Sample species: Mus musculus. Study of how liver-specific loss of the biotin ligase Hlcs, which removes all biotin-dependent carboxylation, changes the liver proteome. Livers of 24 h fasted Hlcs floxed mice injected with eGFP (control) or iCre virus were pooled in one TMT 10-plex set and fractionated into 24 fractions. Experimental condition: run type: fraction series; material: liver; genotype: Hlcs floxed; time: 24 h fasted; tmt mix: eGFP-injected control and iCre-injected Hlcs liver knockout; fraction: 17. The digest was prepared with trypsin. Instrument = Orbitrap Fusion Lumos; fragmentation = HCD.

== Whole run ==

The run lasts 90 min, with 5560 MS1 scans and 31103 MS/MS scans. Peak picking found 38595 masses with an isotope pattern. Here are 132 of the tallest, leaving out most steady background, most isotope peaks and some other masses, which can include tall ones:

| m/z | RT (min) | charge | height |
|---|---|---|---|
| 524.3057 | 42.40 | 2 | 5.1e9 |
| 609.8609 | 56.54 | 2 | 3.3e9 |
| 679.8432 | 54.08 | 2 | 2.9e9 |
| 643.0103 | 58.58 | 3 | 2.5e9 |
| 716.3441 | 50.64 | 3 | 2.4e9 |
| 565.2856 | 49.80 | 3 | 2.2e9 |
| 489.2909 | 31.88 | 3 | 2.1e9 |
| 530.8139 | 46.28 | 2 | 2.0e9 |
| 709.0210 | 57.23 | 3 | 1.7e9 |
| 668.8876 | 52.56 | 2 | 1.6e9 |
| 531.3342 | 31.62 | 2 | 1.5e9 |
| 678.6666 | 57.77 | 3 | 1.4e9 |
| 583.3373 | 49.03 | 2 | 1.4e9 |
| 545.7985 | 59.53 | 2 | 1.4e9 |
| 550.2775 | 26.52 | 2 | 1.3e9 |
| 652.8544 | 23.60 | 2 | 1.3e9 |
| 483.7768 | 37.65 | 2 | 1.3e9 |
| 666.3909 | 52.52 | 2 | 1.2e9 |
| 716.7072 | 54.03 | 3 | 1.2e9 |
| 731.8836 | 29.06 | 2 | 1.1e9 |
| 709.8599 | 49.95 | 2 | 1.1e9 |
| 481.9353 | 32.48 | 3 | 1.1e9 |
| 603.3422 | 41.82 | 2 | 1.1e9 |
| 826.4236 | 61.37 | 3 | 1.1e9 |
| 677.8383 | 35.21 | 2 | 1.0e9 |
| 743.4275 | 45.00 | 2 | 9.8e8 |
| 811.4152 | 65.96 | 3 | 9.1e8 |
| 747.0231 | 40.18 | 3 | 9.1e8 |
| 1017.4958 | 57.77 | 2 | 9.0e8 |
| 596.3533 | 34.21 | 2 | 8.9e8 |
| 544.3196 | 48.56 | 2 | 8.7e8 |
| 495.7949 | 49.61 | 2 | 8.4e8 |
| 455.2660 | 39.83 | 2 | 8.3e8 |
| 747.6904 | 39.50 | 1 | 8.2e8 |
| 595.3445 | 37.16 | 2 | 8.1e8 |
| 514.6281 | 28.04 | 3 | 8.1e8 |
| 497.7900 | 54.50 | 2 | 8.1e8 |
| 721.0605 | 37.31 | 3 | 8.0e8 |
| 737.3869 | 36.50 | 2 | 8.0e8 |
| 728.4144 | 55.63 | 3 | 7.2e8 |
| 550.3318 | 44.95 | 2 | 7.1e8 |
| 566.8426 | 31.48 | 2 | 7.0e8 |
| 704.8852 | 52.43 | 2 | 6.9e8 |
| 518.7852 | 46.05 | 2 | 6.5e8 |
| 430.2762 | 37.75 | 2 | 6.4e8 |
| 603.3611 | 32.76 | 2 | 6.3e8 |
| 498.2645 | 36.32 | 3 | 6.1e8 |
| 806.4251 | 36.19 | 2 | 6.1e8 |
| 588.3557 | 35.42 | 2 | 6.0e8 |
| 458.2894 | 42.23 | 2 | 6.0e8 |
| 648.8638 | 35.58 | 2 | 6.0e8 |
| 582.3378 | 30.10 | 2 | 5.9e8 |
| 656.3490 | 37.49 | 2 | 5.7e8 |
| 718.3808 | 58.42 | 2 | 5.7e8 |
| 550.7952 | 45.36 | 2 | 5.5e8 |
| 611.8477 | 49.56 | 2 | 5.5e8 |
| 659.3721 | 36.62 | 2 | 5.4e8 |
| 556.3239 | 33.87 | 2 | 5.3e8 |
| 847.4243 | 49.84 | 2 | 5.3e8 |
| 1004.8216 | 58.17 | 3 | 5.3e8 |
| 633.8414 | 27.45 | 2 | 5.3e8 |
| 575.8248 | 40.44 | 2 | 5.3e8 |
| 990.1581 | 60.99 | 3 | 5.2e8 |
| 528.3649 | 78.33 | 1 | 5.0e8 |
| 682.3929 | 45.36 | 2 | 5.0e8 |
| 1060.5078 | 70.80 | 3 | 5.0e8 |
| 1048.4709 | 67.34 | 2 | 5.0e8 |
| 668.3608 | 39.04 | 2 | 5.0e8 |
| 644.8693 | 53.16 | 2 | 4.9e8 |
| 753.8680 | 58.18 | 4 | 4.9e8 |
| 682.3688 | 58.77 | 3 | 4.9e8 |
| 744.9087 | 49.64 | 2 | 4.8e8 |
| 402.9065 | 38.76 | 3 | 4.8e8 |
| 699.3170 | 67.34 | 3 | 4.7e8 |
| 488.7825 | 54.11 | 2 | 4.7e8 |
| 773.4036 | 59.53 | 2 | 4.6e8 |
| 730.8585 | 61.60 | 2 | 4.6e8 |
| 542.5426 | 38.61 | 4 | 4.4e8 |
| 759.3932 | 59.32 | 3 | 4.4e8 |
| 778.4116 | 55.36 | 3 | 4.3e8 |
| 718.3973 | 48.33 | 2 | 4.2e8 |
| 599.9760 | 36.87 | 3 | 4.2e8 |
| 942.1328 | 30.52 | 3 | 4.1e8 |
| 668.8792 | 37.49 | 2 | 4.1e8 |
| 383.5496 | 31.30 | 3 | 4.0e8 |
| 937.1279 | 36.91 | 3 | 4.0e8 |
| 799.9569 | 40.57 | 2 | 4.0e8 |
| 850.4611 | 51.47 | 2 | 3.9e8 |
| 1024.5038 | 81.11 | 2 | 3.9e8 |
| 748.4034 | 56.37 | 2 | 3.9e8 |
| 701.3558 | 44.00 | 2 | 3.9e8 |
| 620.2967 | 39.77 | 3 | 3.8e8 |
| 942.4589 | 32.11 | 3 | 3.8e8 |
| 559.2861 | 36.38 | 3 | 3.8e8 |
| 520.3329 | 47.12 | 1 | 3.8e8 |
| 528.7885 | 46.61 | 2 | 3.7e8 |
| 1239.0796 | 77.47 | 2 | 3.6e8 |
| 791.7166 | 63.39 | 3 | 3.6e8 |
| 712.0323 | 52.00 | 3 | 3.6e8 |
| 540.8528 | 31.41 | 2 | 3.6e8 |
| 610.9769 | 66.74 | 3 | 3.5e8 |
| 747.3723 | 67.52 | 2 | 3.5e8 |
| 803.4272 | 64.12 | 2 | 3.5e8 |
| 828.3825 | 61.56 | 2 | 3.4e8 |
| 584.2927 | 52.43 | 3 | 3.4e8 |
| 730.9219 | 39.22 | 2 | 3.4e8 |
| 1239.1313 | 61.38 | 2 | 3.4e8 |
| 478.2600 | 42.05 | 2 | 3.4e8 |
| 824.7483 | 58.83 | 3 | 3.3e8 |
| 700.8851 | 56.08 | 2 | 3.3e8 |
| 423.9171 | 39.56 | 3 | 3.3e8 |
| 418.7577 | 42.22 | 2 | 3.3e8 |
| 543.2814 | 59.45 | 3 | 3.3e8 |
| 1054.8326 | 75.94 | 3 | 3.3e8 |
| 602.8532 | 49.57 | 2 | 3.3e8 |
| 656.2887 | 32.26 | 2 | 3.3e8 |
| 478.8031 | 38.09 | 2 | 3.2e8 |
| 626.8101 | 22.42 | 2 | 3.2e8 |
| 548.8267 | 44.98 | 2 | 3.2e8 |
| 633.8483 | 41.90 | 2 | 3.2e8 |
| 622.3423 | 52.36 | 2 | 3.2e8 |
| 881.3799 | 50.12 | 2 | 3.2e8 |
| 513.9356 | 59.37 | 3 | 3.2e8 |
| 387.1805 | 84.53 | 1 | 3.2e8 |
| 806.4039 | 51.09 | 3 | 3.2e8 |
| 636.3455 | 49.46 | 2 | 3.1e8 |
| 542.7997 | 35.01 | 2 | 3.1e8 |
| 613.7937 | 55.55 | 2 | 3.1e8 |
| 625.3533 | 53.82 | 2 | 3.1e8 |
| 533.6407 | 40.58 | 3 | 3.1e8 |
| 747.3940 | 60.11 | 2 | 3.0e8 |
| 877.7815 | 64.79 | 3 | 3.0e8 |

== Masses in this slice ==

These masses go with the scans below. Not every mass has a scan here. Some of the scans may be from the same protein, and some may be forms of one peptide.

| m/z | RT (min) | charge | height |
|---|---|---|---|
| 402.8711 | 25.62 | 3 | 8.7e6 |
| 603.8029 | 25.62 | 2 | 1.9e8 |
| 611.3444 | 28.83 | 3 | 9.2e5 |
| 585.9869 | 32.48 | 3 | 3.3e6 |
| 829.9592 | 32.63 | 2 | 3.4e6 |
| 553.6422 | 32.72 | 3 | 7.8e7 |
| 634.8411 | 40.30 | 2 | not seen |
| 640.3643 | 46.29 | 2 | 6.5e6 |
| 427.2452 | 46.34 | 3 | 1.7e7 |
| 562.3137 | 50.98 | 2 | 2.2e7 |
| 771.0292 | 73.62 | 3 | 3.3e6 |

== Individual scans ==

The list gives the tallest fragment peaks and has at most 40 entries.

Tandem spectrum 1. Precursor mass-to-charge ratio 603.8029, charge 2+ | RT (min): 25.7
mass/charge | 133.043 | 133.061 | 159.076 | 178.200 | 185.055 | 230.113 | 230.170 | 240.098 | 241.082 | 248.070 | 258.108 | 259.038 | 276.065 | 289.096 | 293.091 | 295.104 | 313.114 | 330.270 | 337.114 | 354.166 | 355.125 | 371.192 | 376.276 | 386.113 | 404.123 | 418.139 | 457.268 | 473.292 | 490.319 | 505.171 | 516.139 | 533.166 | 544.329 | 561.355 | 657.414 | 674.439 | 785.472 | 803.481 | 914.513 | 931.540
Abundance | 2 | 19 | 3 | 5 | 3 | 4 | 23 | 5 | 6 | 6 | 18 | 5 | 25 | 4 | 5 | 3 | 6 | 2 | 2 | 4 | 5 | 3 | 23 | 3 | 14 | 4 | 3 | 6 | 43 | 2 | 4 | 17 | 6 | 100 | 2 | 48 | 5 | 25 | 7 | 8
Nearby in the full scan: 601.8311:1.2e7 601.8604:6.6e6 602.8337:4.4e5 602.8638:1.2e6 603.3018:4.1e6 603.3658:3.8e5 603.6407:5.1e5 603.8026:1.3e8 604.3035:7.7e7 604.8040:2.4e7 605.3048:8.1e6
Identified fragments: {"133.043": "imm. C(cam)", "230.113": "int QE-CO", "230.170": "tag ion", "240.098": "int QE-H2O", "248.070": "a2", "258.108": "int QE", "276.065": "b2", "289.096": "int C[+57.0215]Q", "371.192": "int QEI", "376.276": "y1", "386.113": "b3-H2O", "404.123": "b3", "418.139": "int C[+57.0215]QE", "457.268": "y6-H2O^2", "473.292": "y2-NH3", "490.319": "y2", "505.171": "a4", "516.139": "b4-NH3", "533.166": "b4", "544.329": "y3-NH3", "561.355": "y3", "657.414": "y4-NH3", "674.439": "y4", "785.472": "y5-H2O", "803.481": "y5", "914.513": "y6-NH3", "931.540": "y6"}
Call: DC[+57.0215]QEIANK[+229.1629]
ID confidence: near certain
Could also be: -
From: Fibrinogen gamma chain (Fgg, Q8VCM7)

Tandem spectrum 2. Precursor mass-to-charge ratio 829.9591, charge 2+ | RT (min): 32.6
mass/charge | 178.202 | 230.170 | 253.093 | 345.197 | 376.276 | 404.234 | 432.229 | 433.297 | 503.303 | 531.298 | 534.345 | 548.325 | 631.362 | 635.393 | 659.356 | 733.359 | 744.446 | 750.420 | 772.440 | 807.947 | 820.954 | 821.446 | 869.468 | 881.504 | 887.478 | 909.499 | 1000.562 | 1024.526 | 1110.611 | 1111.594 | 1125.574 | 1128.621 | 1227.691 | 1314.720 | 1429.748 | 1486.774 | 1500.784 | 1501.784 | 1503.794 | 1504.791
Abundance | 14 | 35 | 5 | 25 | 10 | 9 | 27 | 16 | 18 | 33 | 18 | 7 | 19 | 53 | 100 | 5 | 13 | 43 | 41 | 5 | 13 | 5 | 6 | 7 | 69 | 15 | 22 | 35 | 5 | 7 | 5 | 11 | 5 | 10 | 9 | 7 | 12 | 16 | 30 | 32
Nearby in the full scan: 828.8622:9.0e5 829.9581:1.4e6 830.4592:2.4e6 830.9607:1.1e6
Identified fragments: {"230.170": "tag ion", "253.093": "int HD", "345.197": "b1", "376.276": "y1", "404.234": "a2", "432.229": "b2", "433.297": "y2", "503.303": "a3", "531.298": "b3", "534.345": "y3", "631.362": "a4", "635.393": "y4", "659.356": "b4", "744.446": "a5", "750.420": "y5", "772.440": "b5", "820.954": "p-H2O^2", "821.446": "p-NH3^2", "869.468": "y6-H2O", "881.504": "a6", "887.478": "y6", "909.499": "b6", "1000.562": "y7", "1024.526": "b7", "1110.611": "y8-H2O", "1111.594": "y8-NH3", "1125.574": "b8", "1128.621": "y8", "1227.691": "y9", "1314.720": "y10"}
Call: [+229.1629]-DSVQIHDTTGK[+229.1629]
ID confidence: near certain
Could also be: -
From: Fibrinogen gamma chain (Fgg, Q8VCM7)

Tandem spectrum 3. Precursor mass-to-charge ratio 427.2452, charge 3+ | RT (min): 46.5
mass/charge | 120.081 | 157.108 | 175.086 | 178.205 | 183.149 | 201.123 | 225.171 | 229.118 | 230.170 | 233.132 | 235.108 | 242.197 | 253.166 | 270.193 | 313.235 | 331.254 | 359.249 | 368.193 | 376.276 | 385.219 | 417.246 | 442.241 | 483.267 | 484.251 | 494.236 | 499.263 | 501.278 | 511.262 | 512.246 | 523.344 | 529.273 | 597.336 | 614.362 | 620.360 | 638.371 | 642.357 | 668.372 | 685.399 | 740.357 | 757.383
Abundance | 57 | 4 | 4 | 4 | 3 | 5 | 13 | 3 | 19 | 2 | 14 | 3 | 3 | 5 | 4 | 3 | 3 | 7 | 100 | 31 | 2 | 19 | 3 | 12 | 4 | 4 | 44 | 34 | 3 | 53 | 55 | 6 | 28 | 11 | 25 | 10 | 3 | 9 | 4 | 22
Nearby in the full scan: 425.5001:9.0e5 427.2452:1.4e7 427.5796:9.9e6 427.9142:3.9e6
Identified fragments: {"120.081": "imm. F", "201.123": "int SL", "229.118": "int ID", "230.170": "tag ion", "242.197": "a2", "253.166": "b2-NH3", "270.193": "b2", "359.249": "y1-NH3", "368.193": "b3-NH3", "376.276": "y1", "385.219": "b3", "442.241": "b4", "501.278": "a5", "511.262": "b5-H2O", "512.246": "b5-NH3", "523.344": "y2", "529.273": "b5", "614.362": "a6", "620.360": "y3-H2O", "638.371": "y3", "642.357": "b6", "740.357": "b7-NH3", "757.383": "b7"}
Call: RIDGSLDFK[+229.1629]
ID confidence: near certain
Could also be: -
From: Fibrinogen gamma chain (Fgg, Q8VCM7)

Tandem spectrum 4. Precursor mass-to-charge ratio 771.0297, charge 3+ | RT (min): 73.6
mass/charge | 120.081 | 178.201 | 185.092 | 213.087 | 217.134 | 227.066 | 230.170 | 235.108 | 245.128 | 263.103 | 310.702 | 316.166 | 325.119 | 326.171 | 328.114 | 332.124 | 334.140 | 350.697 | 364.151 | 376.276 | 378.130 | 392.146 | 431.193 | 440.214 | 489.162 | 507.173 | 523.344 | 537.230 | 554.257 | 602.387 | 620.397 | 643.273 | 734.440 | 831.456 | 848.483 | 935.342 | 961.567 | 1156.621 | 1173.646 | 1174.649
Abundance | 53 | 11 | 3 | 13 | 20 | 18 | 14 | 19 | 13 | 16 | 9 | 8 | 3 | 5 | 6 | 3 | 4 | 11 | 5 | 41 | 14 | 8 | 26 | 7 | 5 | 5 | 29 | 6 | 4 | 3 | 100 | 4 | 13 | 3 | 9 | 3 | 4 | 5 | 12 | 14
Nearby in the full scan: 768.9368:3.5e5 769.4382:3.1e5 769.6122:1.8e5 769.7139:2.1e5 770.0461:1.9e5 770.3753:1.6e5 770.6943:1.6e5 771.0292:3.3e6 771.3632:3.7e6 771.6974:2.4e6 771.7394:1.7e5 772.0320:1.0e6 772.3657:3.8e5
Identified fragments: {"120.081": "imm. F", "185.092": "int DP-CO", "213.087": "int DP", "217.134": "int PF-CO", "227.066": "b2-H2O", "230.170": "tag ion", "235.108": "int DF-CO", "245.128": "int PF", "263.103": "int DF", "310.702": "y3^2", "316.166": "int PFA", "326.171": "int PDL", "328.114": "int DPD", "334.140": "int FAD", "364.151": "a3", "376.276": "y1", "378.130": "int DFD", "392.146": "b3", "431.193": "int PFAD", "440.214": "int PDLN", "489.162": "b4-H2O", "507.173": "b4", "523.344": "y2", "554.257": "int PDLNN", "602.387": "y3-H2O", "620.397": "y3", "643.273": "int PFADPD", "734.440": "y4", "831.456": "y5-NH3", "848.483": "y5", "935.342": "b8-NH3", "961.567": "y6", "1156.621": "y8-NH3", "1173.646": "y8", "1174.649": "y8 M+1"}
Call: [+42.0106]-SDFDSNPFADPDLNNPFK[+229.1629]
ID confidence: near certain
Could also be: -
From: Secretory carrier-associated membrane protein 1 (Scamp1, Q8K021)

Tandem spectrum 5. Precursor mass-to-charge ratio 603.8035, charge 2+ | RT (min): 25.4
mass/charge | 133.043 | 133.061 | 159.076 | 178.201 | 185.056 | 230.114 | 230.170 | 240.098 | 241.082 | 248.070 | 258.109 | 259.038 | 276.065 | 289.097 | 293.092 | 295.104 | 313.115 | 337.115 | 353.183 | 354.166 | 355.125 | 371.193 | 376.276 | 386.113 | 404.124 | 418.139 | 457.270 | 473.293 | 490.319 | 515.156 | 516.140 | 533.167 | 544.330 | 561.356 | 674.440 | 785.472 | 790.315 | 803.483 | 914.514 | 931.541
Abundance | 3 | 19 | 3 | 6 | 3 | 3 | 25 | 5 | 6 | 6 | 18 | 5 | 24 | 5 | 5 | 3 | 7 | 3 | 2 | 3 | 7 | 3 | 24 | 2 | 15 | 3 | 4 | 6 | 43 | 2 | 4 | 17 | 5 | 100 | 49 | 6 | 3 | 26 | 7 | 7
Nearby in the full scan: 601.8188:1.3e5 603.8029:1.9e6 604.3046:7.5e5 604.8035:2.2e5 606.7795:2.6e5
The same precursor as scan 1 and at about the same time. The peaks in common include scan 1's b3, b4, y1, y2, y3, y4, y5 and y6.
Identified fragments: {"133.043": "imm. C(cam)", "230.114": "int QE-CO", "230.170": "tag ion", "240.098": "int QE-H2O", "248.070": "a2", "258.109": "int QE", "276.065": "b2", "289.097": "int C[+57.0215]Q", "353.183": "int QEI-H2O", "371.193": "int QEI", "376.276": "y1", "386.113": "b3-H2O", "404.124": "b3", "418.139": "int C[+57.0215]QE", "457.270": "y6-H2O^2", "473.293": "y2-NH3", "490.319": "y2", "515.156": "b4-H2O", "516.140": "b4-NH3", "533.167": "b4", "544.330": "y3-NH3", "561.356": "y3", "674.440": "y4", "785.472": "y5-H2O", "803.483": "y5", "914.514": "y6-NH3", "931.541": "y6"}
Call: DC[+57.0215]QEIANK[+229.1629]
ID confidence: near certain
Could also be: -
From: Fibrinogen gamma chain (Fgg, Q8VCM7)

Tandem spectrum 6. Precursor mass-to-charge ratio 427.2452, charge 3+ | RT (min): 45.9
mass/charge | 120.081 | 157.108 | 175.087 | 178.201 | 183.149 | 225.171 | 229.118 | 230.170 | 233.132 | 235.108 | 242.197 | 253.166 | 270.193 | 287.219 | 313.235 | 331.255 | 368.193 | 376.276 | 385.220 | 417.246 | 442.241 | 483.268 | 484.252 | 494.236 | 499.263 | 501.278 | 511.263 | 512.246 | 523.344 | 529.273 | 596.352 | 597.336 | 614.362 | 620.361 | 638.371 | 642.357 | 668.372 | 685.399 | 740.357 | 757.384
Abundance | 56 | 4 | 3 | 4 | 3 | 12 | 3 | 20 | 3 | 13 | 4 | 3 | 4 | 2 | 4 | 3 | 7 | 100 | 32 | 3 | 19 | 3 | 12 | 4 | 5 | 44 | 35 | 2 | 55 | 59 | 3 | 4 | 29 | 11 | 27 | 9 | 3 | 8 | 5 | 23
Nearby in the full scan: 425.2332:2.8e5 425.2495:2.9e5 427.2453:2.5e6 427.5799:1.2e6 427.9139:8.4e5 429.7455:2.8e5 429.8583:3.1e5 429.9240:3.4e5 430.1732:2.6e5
The same precursor as scan 3. Recurring here: scan 3's b3, b4, b5, b6, b7, y1, y2 and y3.
Identified fragments: {"120.081": "imm. F", "229.118": "int ID", "230.170": "tag ion", "242.197": "a2", "253.166": "b2-NH3", "270.193": "b2", "368.193": "b3-NH3", "376.276": "y1", "385.220": "b3", "442.241": "b4", "501.278": "a5", "511.263": "b5-H2O", "512.246": "b5-NH3", "523.344": "y2", "529.273": "b5", "614.362": "a6", "620.361": "y3-H2O", "638.371": "y3", "642.357": "b6", "740.357": "b7-NH3", "757.384": "b7"}
Call: RIDGSLDFK[+229.1629]
ID confidence: near certain
Could also be: -
From: Fibrinogen gamma chain (Fgg, Q8VCM7)

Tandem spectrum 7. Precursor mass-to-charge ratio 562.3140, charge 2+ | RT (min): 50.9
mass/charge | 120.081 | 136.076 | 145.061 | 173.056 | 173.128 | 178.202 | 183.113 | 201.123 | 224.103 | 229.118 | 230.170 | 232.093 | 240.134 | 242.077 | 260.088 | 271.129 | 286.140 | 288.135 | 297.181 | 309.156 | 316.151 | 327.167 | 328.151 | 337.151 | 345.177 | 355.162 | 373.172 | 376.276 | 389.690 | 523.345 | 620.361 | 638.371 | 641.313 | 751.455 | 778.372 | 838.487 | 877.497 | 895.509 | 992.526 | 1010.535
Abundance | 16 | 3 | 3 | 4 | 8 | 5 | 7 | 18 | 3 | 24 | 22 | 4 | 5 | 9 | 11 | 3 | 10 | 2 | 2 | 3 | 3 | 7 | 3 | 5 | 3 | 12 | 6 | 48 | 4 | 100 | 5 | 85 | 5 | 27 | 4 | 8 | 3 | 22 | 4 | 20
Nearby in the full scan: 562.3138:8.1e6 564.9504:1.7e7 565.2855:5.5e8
Relative to scan 3, the neutral mass is about 156.10 Da lighter. The peaks in common include that scan's y1, y2 and y3. Shifted by that mass: scan 3's b3 to 229.118 (b2 here), b4 to 286.140 (b3 here), b5 to 373.172 (b4 here).
Identified fragments: {"120.081": "imm. F", "145.061": "int GS", "173.056": "int DG", "201.123": "a2", "229.118": "b2", "230.170": "tag ion", "242.077": "int DGS-H2O", "260.088": "int DGS", "286.140": "b3", "316.151": "int SLD", "345.177": "a4", "355.162": "b4-H2O", "373.172": "b4", "376.276": "y1", "523.345": "y2", "620.361": "y3-H2O", "638.371": "y3", "751.455": "y4", "838.487": "y5", "877.497": "y6-H2O", "895.509": "y6", "992.526": "y7-H2O", "1010.535": "y7"}
Call: IDGSLDFK[+229.1629]
ID confidence: near certain
Could also be: -
From: Fibrinogen gamma chain (Fgg, Q8VCM7)

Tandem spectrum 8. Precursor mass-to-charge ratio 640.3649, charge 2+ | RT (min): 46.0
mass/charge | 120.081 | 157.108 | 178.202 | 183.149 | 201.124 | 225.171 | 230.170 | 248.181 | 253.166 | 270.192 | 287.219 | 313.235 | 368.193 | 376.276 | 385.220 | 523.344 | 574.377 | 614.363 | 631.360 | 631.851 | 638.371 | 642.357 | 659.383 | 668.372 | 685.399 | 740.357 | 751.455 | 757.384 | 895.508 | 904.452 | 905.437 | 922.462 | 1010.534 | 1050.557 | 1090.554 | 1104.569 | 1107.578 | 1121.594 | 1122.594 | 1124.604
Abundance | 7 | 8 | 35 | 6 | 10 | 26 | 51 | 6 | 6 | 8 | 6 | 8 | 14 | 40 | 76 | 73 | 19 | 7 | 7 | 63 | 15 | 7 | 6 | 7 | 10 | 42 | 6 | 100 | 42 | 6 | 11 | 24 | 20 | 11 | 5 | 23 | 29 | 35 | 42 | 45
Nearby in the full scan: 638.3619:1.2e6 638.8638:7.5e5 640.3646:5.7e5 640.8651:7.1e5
The same neutral mass as scan 3, in a different charge state and at about the same time. Shared peaks include scan 3's b2, b3, b6, b7, y1, y2 and y3.
Identified fragments: {"120.081": "imm. F", "201.124": "int SL", "230.170": "tag ion", "253.166": "b2-NH3", "270.192": "b2", "368.193": "b3-NH3", "376.276": "y1", "385.220": "b3", "523.344": "y2", "614.363": "a6", "631.360": "p-H2O^2", "631.851": "p-NH3^2", "638.371": "y3", "642.357": "b6", "740.357": "b7-NH3", "751.455": "y4", "757.384": "b7", "895.508": "y6", "904.452": "b8", "1010.534": "y7"}
Call: RIDGSLDFK[+229.1629]
ID confidence: near certain
Could also be: -
From: Fibrinogen gamma chain (Fgg, Q8VCM7)

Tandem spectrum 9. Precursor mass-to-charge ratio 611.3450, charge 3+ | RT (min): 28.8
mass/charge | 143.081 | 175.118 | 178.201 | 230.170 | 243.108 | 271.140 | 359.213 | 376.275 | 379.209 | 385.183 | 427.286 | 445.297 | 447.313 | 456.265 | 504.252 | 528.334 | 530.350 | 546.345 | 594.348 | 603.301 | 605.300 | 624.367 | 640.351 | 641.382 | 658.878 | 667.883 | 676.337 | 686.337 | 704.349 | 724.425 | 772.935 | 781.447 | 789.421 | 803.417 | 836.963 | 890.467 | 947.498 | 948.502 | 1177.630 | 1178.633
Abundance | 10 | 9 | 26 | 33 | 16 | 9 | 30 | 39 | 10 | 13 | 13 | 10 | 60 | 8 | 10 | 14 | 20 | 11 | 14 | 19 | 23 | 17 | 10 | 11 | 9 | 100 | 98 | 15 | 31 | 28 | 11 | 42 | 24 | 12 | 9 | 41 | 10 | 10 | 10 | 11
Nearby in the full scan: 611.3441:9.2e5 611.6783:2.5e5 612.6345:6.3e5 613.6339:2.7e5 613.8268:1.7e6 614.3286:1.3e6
Identified fragments: {"143.081": "b2", "175.118": "y1", "230.170": "tag ion", "243.108": "int QN", "271.140": "b3", "385.183": "b4", "427.286": "int SK[+229.1629]-H2O", "445.297": "int SK[+229.1629]", "504.252": "y4", "528.334": "int SK[+229.1629]T-H2O", "546.345": "int SK[+229.1629]T", "605.300": "y5", "624.367": "y9^2", "658.878": "y10-H2O^2", "667.883": "y10^2", "676.337": "y6", "724.425": "y11^2", "772.935": "y12-NH3^2", "781.447": "y12^2", "789.421": "y7", "836.963": "y13-NH3^2", "890.467": "y8"}
Call: AAQNISK[+229.1629]TIATSQNR
ID confidence: near certain
Could also be: -
From: Prohibitin-2 (Phb2, O35129)

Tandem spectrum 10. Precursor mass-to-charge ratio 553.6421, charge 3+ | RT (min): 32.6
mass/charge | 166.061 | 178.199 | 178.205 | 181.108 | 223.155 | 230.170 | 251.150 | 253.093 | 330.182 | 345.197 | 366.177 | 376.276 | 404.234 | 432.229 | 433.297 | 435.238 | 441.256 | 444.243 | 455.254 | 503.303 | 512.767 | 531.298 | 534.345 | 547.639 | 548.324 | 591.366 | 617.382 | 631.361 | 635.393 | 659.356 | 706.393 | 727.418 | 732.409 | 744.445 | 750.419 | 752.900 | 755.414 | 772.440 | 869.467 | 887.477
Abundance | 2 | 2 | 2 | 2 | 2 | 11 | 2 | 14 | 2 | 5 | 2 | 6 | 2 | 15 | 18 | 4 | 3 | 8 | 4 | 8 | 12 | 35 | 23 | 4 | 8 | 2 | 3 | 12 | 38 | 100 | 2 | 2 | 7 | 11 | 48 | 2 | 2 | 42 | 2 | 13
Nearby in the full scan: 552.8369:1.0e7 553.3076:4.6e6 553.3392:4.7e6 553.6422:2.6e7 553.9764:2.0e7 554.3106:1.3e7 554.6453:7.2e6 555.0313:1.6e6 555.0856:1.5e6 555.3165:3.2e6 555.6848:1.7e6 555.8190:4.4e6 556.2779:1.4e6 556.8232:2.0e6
Same neutral mass as scan 2, in a different charge state and at about the same time. The peaks in common include scan 2's b4, b5, y1, y2, y3, y4, y5 and y6.
Identified fragments: {"223.155": "int IH-CO", "230.170": "tag ion", "251.150": "int IH", "253.093": "int HD", "345.197": "b1", "366.177": "int IHD", "376.276": "y1", "404.234": "a2", "432.229": "b2", "433.297": "y2", "435.238": "y6-H2O^2", "444.243": "y6^2", "455.254": "b6^2", "503.303": "a3", "512.767": "b7^2", "531.298": "b3", "534.345": "y3", "547.639": "p-H2O^3", "617.382": "y4-H2O", "631.361": "a4", "635.393": "y4", "659.356": "b4", "732.409": "y5-H2O", "744.445": "a5", "750.419": "y5", "755.414": "b5-NH3", "772.440": "b5", "869.467": "y6-H2O", "887.477": "y6"}
Call: [+229.1629]-DSVQIHDTTGK[+229.1629]
ID confidence: near certain
Could also be: -
From: Fibrinogen gamma chain (Fgg, Q8VCM7)

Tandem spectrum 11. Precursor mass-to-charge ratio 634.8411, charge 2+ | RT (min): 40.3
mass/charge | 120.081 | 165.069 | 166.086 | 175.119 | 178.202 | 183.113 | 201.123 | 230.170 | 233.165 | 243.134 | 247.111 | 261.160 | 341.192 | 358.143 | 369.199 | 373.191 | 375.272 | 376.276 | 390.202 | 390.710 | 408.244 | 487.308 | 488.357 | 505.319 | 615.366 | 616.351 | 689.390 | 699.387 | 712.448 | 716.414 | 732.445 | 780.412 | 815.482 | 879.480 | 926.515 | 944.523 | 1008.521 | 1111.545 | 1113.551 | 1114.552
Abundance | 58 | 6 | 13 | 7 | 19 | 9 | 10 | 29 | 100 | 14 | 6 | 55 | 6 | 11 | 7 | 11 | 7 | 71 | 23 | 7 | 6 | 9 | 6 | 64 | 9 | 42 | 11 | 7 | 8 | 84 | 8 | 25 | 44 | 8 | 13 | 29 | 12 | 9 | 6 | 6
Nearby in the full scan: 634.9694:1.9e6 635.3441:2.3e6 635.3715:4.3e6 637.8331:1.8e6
Identified fragments: {"120.081": "imm. F", "230.170": "tag ion", "233.165": "a2", "243.134": "int LE", "247.111": "int VM[+15.9949]", "261.160": "b2", "376.276": "y1", "390.202": "b3", "390.710": "y4^2", "487.308": "y2-H2O", "505.319": "y2", "615.366": "y3-H2O", "616.351": "y3-NH3", "716.414": "y4-CH4SO", "780.412": "y4", "815.482": "y5-CH4SO", "879.480": "y5", "944.523": "y6-CH4SO", "1008.521": "y6"}
Call: FLEVM[+15.9949]QEK[+229.1629]
ID confidence: near certain
Could also be: -
From: Golgin subfamily A member 2 (Golga2, Q921M4)

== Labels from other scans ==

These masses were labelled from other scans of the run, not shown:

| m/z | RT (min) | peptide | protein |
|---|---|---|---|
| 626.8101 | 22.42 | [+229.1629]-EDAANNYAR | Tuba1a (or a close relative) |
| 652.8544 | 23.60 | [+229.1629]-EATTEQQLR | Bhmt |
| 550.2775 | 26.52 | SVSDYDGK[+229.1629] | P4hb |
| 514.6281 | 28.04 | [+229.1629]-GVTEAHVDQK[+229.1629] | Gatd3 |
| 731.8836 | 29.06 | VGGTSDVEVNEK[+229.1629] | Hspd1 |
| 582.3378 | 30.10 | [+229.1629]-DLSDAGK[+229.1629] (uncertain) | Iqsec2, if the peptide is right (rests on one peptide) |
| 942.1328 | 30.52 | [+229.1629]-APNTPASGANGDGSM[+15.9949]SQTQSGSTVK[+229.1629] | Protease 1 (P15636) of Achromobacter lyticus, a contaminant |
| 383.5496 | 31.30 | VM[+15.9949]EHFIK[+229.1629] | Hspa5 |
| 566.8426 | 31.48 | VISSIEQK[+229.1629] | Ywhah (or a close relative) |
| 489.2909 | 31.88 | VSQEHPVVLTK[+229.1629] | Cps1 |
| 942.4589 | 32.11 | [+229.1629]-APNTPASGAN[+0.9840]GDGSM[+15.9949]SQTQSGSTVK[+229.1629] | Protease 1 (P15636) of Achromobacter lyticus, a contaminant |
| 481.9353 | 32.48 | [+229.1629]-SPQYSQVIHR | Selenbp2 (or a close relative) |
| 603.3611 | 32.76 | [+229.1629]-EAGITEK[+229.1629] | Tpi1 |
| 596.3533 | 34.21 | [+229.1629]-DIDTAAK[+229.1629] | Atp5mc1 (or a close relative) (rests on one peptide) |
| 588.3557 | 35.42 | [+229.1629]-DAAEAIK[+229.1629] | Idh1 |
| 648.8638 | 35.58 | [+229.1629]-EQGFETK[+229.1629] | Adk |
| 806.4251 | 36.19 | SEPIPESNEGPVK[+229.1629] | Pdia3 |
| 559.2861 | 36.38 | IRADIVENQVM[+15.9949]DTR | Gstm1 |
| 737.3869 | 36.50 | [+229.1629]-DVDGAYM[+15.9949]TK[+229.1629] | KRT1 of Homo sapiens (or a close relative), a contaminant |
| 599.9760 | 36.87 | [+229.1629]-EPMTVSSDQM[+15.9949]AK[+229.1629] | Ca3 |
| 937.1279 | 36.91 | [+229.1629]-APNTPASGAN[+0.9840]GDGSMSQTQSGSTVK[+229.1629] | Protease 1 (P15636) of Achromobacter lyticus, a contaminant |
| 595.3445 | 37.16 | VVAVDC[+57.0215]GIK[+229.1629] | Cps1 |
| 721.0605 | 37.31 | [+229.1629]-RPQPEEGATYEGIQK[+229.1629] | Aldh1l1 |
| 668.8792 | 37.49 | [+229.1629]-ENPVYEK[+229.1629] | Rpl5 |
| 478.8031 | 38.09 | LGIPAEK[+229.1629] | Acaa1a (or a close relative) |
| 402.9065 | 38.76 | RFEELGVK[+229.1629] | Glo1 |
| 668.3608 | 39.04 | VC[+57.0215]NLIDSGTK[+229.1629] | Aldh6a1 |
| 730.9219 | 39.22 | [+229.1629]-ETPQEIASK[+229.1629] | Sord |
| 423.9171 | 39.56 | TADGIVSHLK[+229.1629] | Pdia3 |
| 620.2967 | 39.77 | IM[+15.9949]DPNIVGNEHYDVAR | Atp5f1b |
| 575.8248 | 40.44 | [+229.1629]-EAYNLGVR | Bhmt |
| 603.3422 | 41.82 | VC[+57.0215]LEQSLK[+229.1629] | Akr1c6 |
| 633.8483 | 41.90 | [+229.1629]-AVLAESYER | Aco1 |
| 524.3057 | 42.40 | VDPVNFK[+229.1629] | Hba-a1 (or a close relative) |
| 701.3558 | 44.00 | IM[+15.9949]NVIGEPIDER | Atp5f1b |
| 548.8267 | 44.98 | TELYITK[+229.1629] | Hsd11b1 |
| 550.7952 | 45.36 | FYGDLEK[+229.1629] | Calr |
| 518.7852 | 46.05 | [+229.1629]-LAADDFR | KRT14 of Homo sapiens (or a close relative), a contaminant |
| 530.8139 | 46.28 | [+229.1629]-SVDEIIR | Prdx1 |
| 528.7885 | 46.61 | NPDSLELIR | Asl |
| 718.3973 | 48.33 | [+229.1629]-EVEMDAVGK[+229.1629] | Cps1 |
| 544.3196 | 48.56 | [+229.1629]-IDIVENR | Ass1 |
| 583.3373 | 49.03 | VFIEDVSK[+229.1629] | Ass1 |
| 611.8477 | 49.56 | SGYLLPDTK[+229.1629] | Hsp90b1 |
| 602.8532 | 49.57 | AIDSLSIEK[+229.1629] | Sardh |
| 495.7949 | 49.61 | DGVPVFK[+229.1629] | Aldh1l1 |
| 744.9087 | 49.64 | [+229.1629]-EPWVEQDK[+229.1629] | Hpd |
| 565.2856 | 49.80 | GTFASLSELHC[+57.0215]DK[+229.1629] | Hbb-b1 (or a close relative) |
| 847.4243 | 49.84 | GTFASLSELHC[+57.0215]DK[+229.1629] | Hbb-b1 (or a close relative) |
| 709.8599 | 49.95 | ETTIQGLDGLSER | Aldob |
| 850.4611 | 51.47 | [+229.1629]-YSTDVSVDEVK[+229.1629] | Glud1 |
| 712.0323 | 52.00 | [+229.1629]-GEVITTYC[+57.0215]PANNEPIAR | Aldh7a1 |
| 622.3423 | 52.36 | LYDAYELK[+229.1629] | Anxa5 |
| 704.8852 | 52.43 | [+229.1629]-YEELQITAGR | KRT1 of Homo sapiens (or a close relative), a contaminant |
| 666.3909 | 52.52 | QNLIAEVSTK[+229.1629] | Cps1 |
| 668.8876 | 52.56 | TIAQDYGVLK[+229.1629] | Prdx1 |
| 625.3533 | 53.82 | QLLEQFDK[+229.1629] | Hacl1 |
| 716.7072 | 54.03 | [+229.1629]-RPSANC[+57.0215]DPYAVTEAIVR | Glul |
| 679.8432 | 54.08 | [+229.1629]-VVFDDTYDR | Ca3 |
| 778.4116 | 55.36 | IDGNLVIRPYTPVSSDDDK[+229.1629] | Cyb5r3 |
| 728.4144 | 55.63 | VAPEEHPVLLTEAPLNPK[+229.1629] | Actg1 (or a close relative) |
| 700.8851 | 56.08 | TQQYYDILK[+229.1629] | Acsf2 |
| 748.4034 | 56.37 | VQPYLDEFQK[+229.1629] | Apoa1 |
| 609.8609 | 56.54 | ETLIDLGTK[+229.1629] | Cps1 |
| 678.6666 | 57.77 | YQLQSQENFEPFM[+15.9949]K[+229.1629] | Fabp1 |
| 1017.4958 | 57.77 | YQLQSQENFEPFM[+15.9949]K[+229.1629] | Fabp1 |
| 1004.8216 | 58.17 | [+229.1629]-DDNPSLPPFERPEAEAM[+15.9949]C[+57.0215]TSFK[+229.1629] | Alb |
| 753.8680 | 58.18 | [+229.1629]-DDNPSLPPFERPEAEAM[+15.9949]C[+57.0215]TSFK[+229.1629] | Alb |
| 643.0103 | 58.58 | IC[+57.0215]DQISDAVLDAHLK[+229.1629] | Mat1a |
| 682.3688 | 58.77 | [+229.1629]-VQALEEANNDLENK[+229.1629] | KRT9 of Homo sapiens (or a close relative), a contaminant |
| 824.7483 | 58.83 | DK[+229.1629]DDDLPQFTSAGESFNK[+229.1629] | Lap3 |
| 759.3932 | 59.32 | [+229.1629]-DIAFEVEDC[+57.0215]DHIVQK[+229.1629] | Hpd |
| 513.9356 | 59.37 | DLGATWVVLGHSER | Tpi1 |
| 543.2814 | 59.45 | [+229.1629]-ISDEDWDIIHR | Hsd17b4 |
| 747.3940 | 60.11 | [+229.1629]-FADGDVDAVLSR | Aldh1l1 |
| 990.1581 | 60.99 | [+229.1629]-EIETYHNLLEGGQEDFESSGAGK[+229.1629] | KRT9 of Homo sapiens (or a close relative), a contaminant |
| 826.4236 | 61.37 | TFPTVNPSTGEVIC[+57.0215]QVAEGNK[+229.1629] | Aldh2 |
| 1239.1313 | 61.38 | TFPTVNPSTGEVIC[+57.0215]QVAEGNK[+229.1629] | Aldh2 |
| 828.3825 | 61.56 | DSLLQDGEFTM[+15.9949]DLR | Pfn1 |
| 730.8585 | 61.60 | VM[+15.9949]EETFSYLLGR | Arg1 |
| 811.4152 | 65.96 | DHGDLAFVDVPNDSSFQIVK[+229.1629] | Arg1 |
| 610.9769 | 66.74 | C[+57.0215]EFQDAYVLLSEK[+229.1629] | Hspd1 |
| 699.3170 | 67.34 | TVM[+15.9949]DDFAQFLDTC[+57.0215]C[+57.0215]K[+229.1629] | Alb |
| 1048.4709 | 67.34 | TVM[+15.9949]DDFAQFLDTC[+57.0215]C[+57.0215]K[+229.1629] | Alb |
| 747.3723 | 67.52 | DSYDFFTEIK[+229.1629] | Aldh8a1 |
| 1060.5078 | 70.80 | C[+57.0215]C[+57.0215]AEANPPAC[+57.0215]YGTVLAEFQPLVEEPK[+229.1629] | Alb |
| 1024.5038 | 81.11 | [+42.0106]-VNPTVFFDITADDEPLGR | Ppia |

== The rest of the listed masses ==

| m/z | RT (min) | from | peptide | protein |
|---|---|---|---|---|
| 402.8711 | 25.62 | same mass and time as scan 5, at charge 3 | DC[+57.0215]QEIANK[+229.1629] | Fgg |
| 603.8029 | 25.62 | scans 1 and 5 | DC[+57.0215]QEIANK[+229.1629] | Fgg |
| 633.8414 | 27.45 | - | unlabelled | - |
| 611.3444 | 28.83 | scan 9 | AAQNISK[+229.1629]TIATSQNR | Phb2 |
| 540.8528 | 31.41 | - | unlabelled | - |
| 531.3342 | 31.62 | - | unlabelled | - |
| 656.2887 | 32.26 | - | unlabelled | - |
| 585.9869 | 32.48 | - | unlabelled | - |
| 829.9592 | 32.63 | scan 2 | [+229.1629]-DSVQIHDTTGK[+229.1629] | Fgg |
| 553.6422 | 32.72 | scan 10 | [+229.1629]-DSVQIHDTTGK[+229.1629] | Fgg |
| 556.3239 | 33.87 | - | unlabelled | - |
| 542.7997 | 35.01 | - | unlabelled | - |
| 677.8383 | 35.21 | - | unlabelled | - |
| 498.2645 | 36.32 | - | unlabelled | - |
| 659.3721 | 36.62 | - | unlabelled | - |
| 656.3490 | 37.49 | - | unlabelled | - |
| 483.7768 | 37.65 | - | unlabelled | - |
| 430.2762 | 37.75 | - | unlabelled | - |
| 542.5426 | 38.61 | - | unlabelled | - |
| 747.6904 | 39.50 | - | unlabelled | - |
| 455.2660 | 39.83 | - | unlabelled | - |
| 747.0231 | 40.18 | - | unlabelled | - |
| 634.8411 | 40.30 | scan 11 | FLEVM[+15.9949]QEK[+229.1629] | Golga2 |
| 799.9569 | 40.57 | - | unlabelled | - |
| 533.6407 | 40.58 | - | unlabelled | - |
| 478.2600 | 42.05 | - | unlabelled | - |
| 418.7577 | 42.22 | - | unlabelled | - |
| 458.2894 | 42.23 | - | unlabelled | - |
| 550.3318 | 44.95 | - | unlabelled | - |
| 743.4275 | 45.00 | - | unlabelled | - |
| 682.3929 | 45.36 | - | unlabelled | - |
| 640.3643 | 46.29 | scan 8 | RIDGSLDFK[+229.1629] | Fgg |
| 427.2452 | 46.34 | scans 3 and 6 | RIDGSLDFK[+229.1629] | Fgg |
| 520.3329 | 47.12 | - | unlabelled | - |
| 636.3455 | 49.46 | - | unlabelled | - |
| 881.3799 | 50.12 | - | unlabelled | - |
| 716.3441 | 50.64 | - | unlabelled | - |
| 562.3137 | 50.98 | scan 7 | IDGSLDFK[+229.1629] | Fgg |
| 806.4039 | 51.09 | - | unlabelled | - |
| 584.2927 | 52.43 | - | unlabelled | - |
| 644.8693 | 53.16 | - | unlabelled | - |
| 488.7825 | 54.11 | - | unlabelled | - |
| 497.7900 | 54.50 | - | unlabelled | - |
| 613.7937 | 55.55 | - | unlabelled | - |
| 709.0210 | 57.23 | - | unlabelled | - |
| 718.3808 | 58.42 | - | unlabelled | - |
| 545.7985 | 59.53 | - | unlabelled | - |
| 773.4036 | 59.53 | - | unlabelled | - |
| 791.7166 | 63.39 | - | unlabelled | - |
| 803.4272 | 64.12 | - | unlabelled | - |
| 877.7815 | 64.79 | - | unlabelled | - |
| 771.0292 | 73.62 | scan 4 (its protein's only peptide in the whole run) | [+42.0106]-SDFDSNPFADPDLNNPFK[+229.1629] | Scamp1 (rests on one peptide) |
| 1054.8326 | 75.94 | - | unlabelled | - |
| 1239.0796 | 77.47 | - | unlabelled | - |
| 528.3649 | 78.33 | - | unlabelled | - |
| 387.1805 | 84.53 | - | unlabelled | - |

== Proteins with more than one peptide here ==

- Scans 1, 2, 3, 5, 6, 7, 8 and 10: 4 peptides of Fibrinogen gamma chain (Fgg, Q8VCM7). These scans cover residues 166-184 and 222-230 of its 436 residues.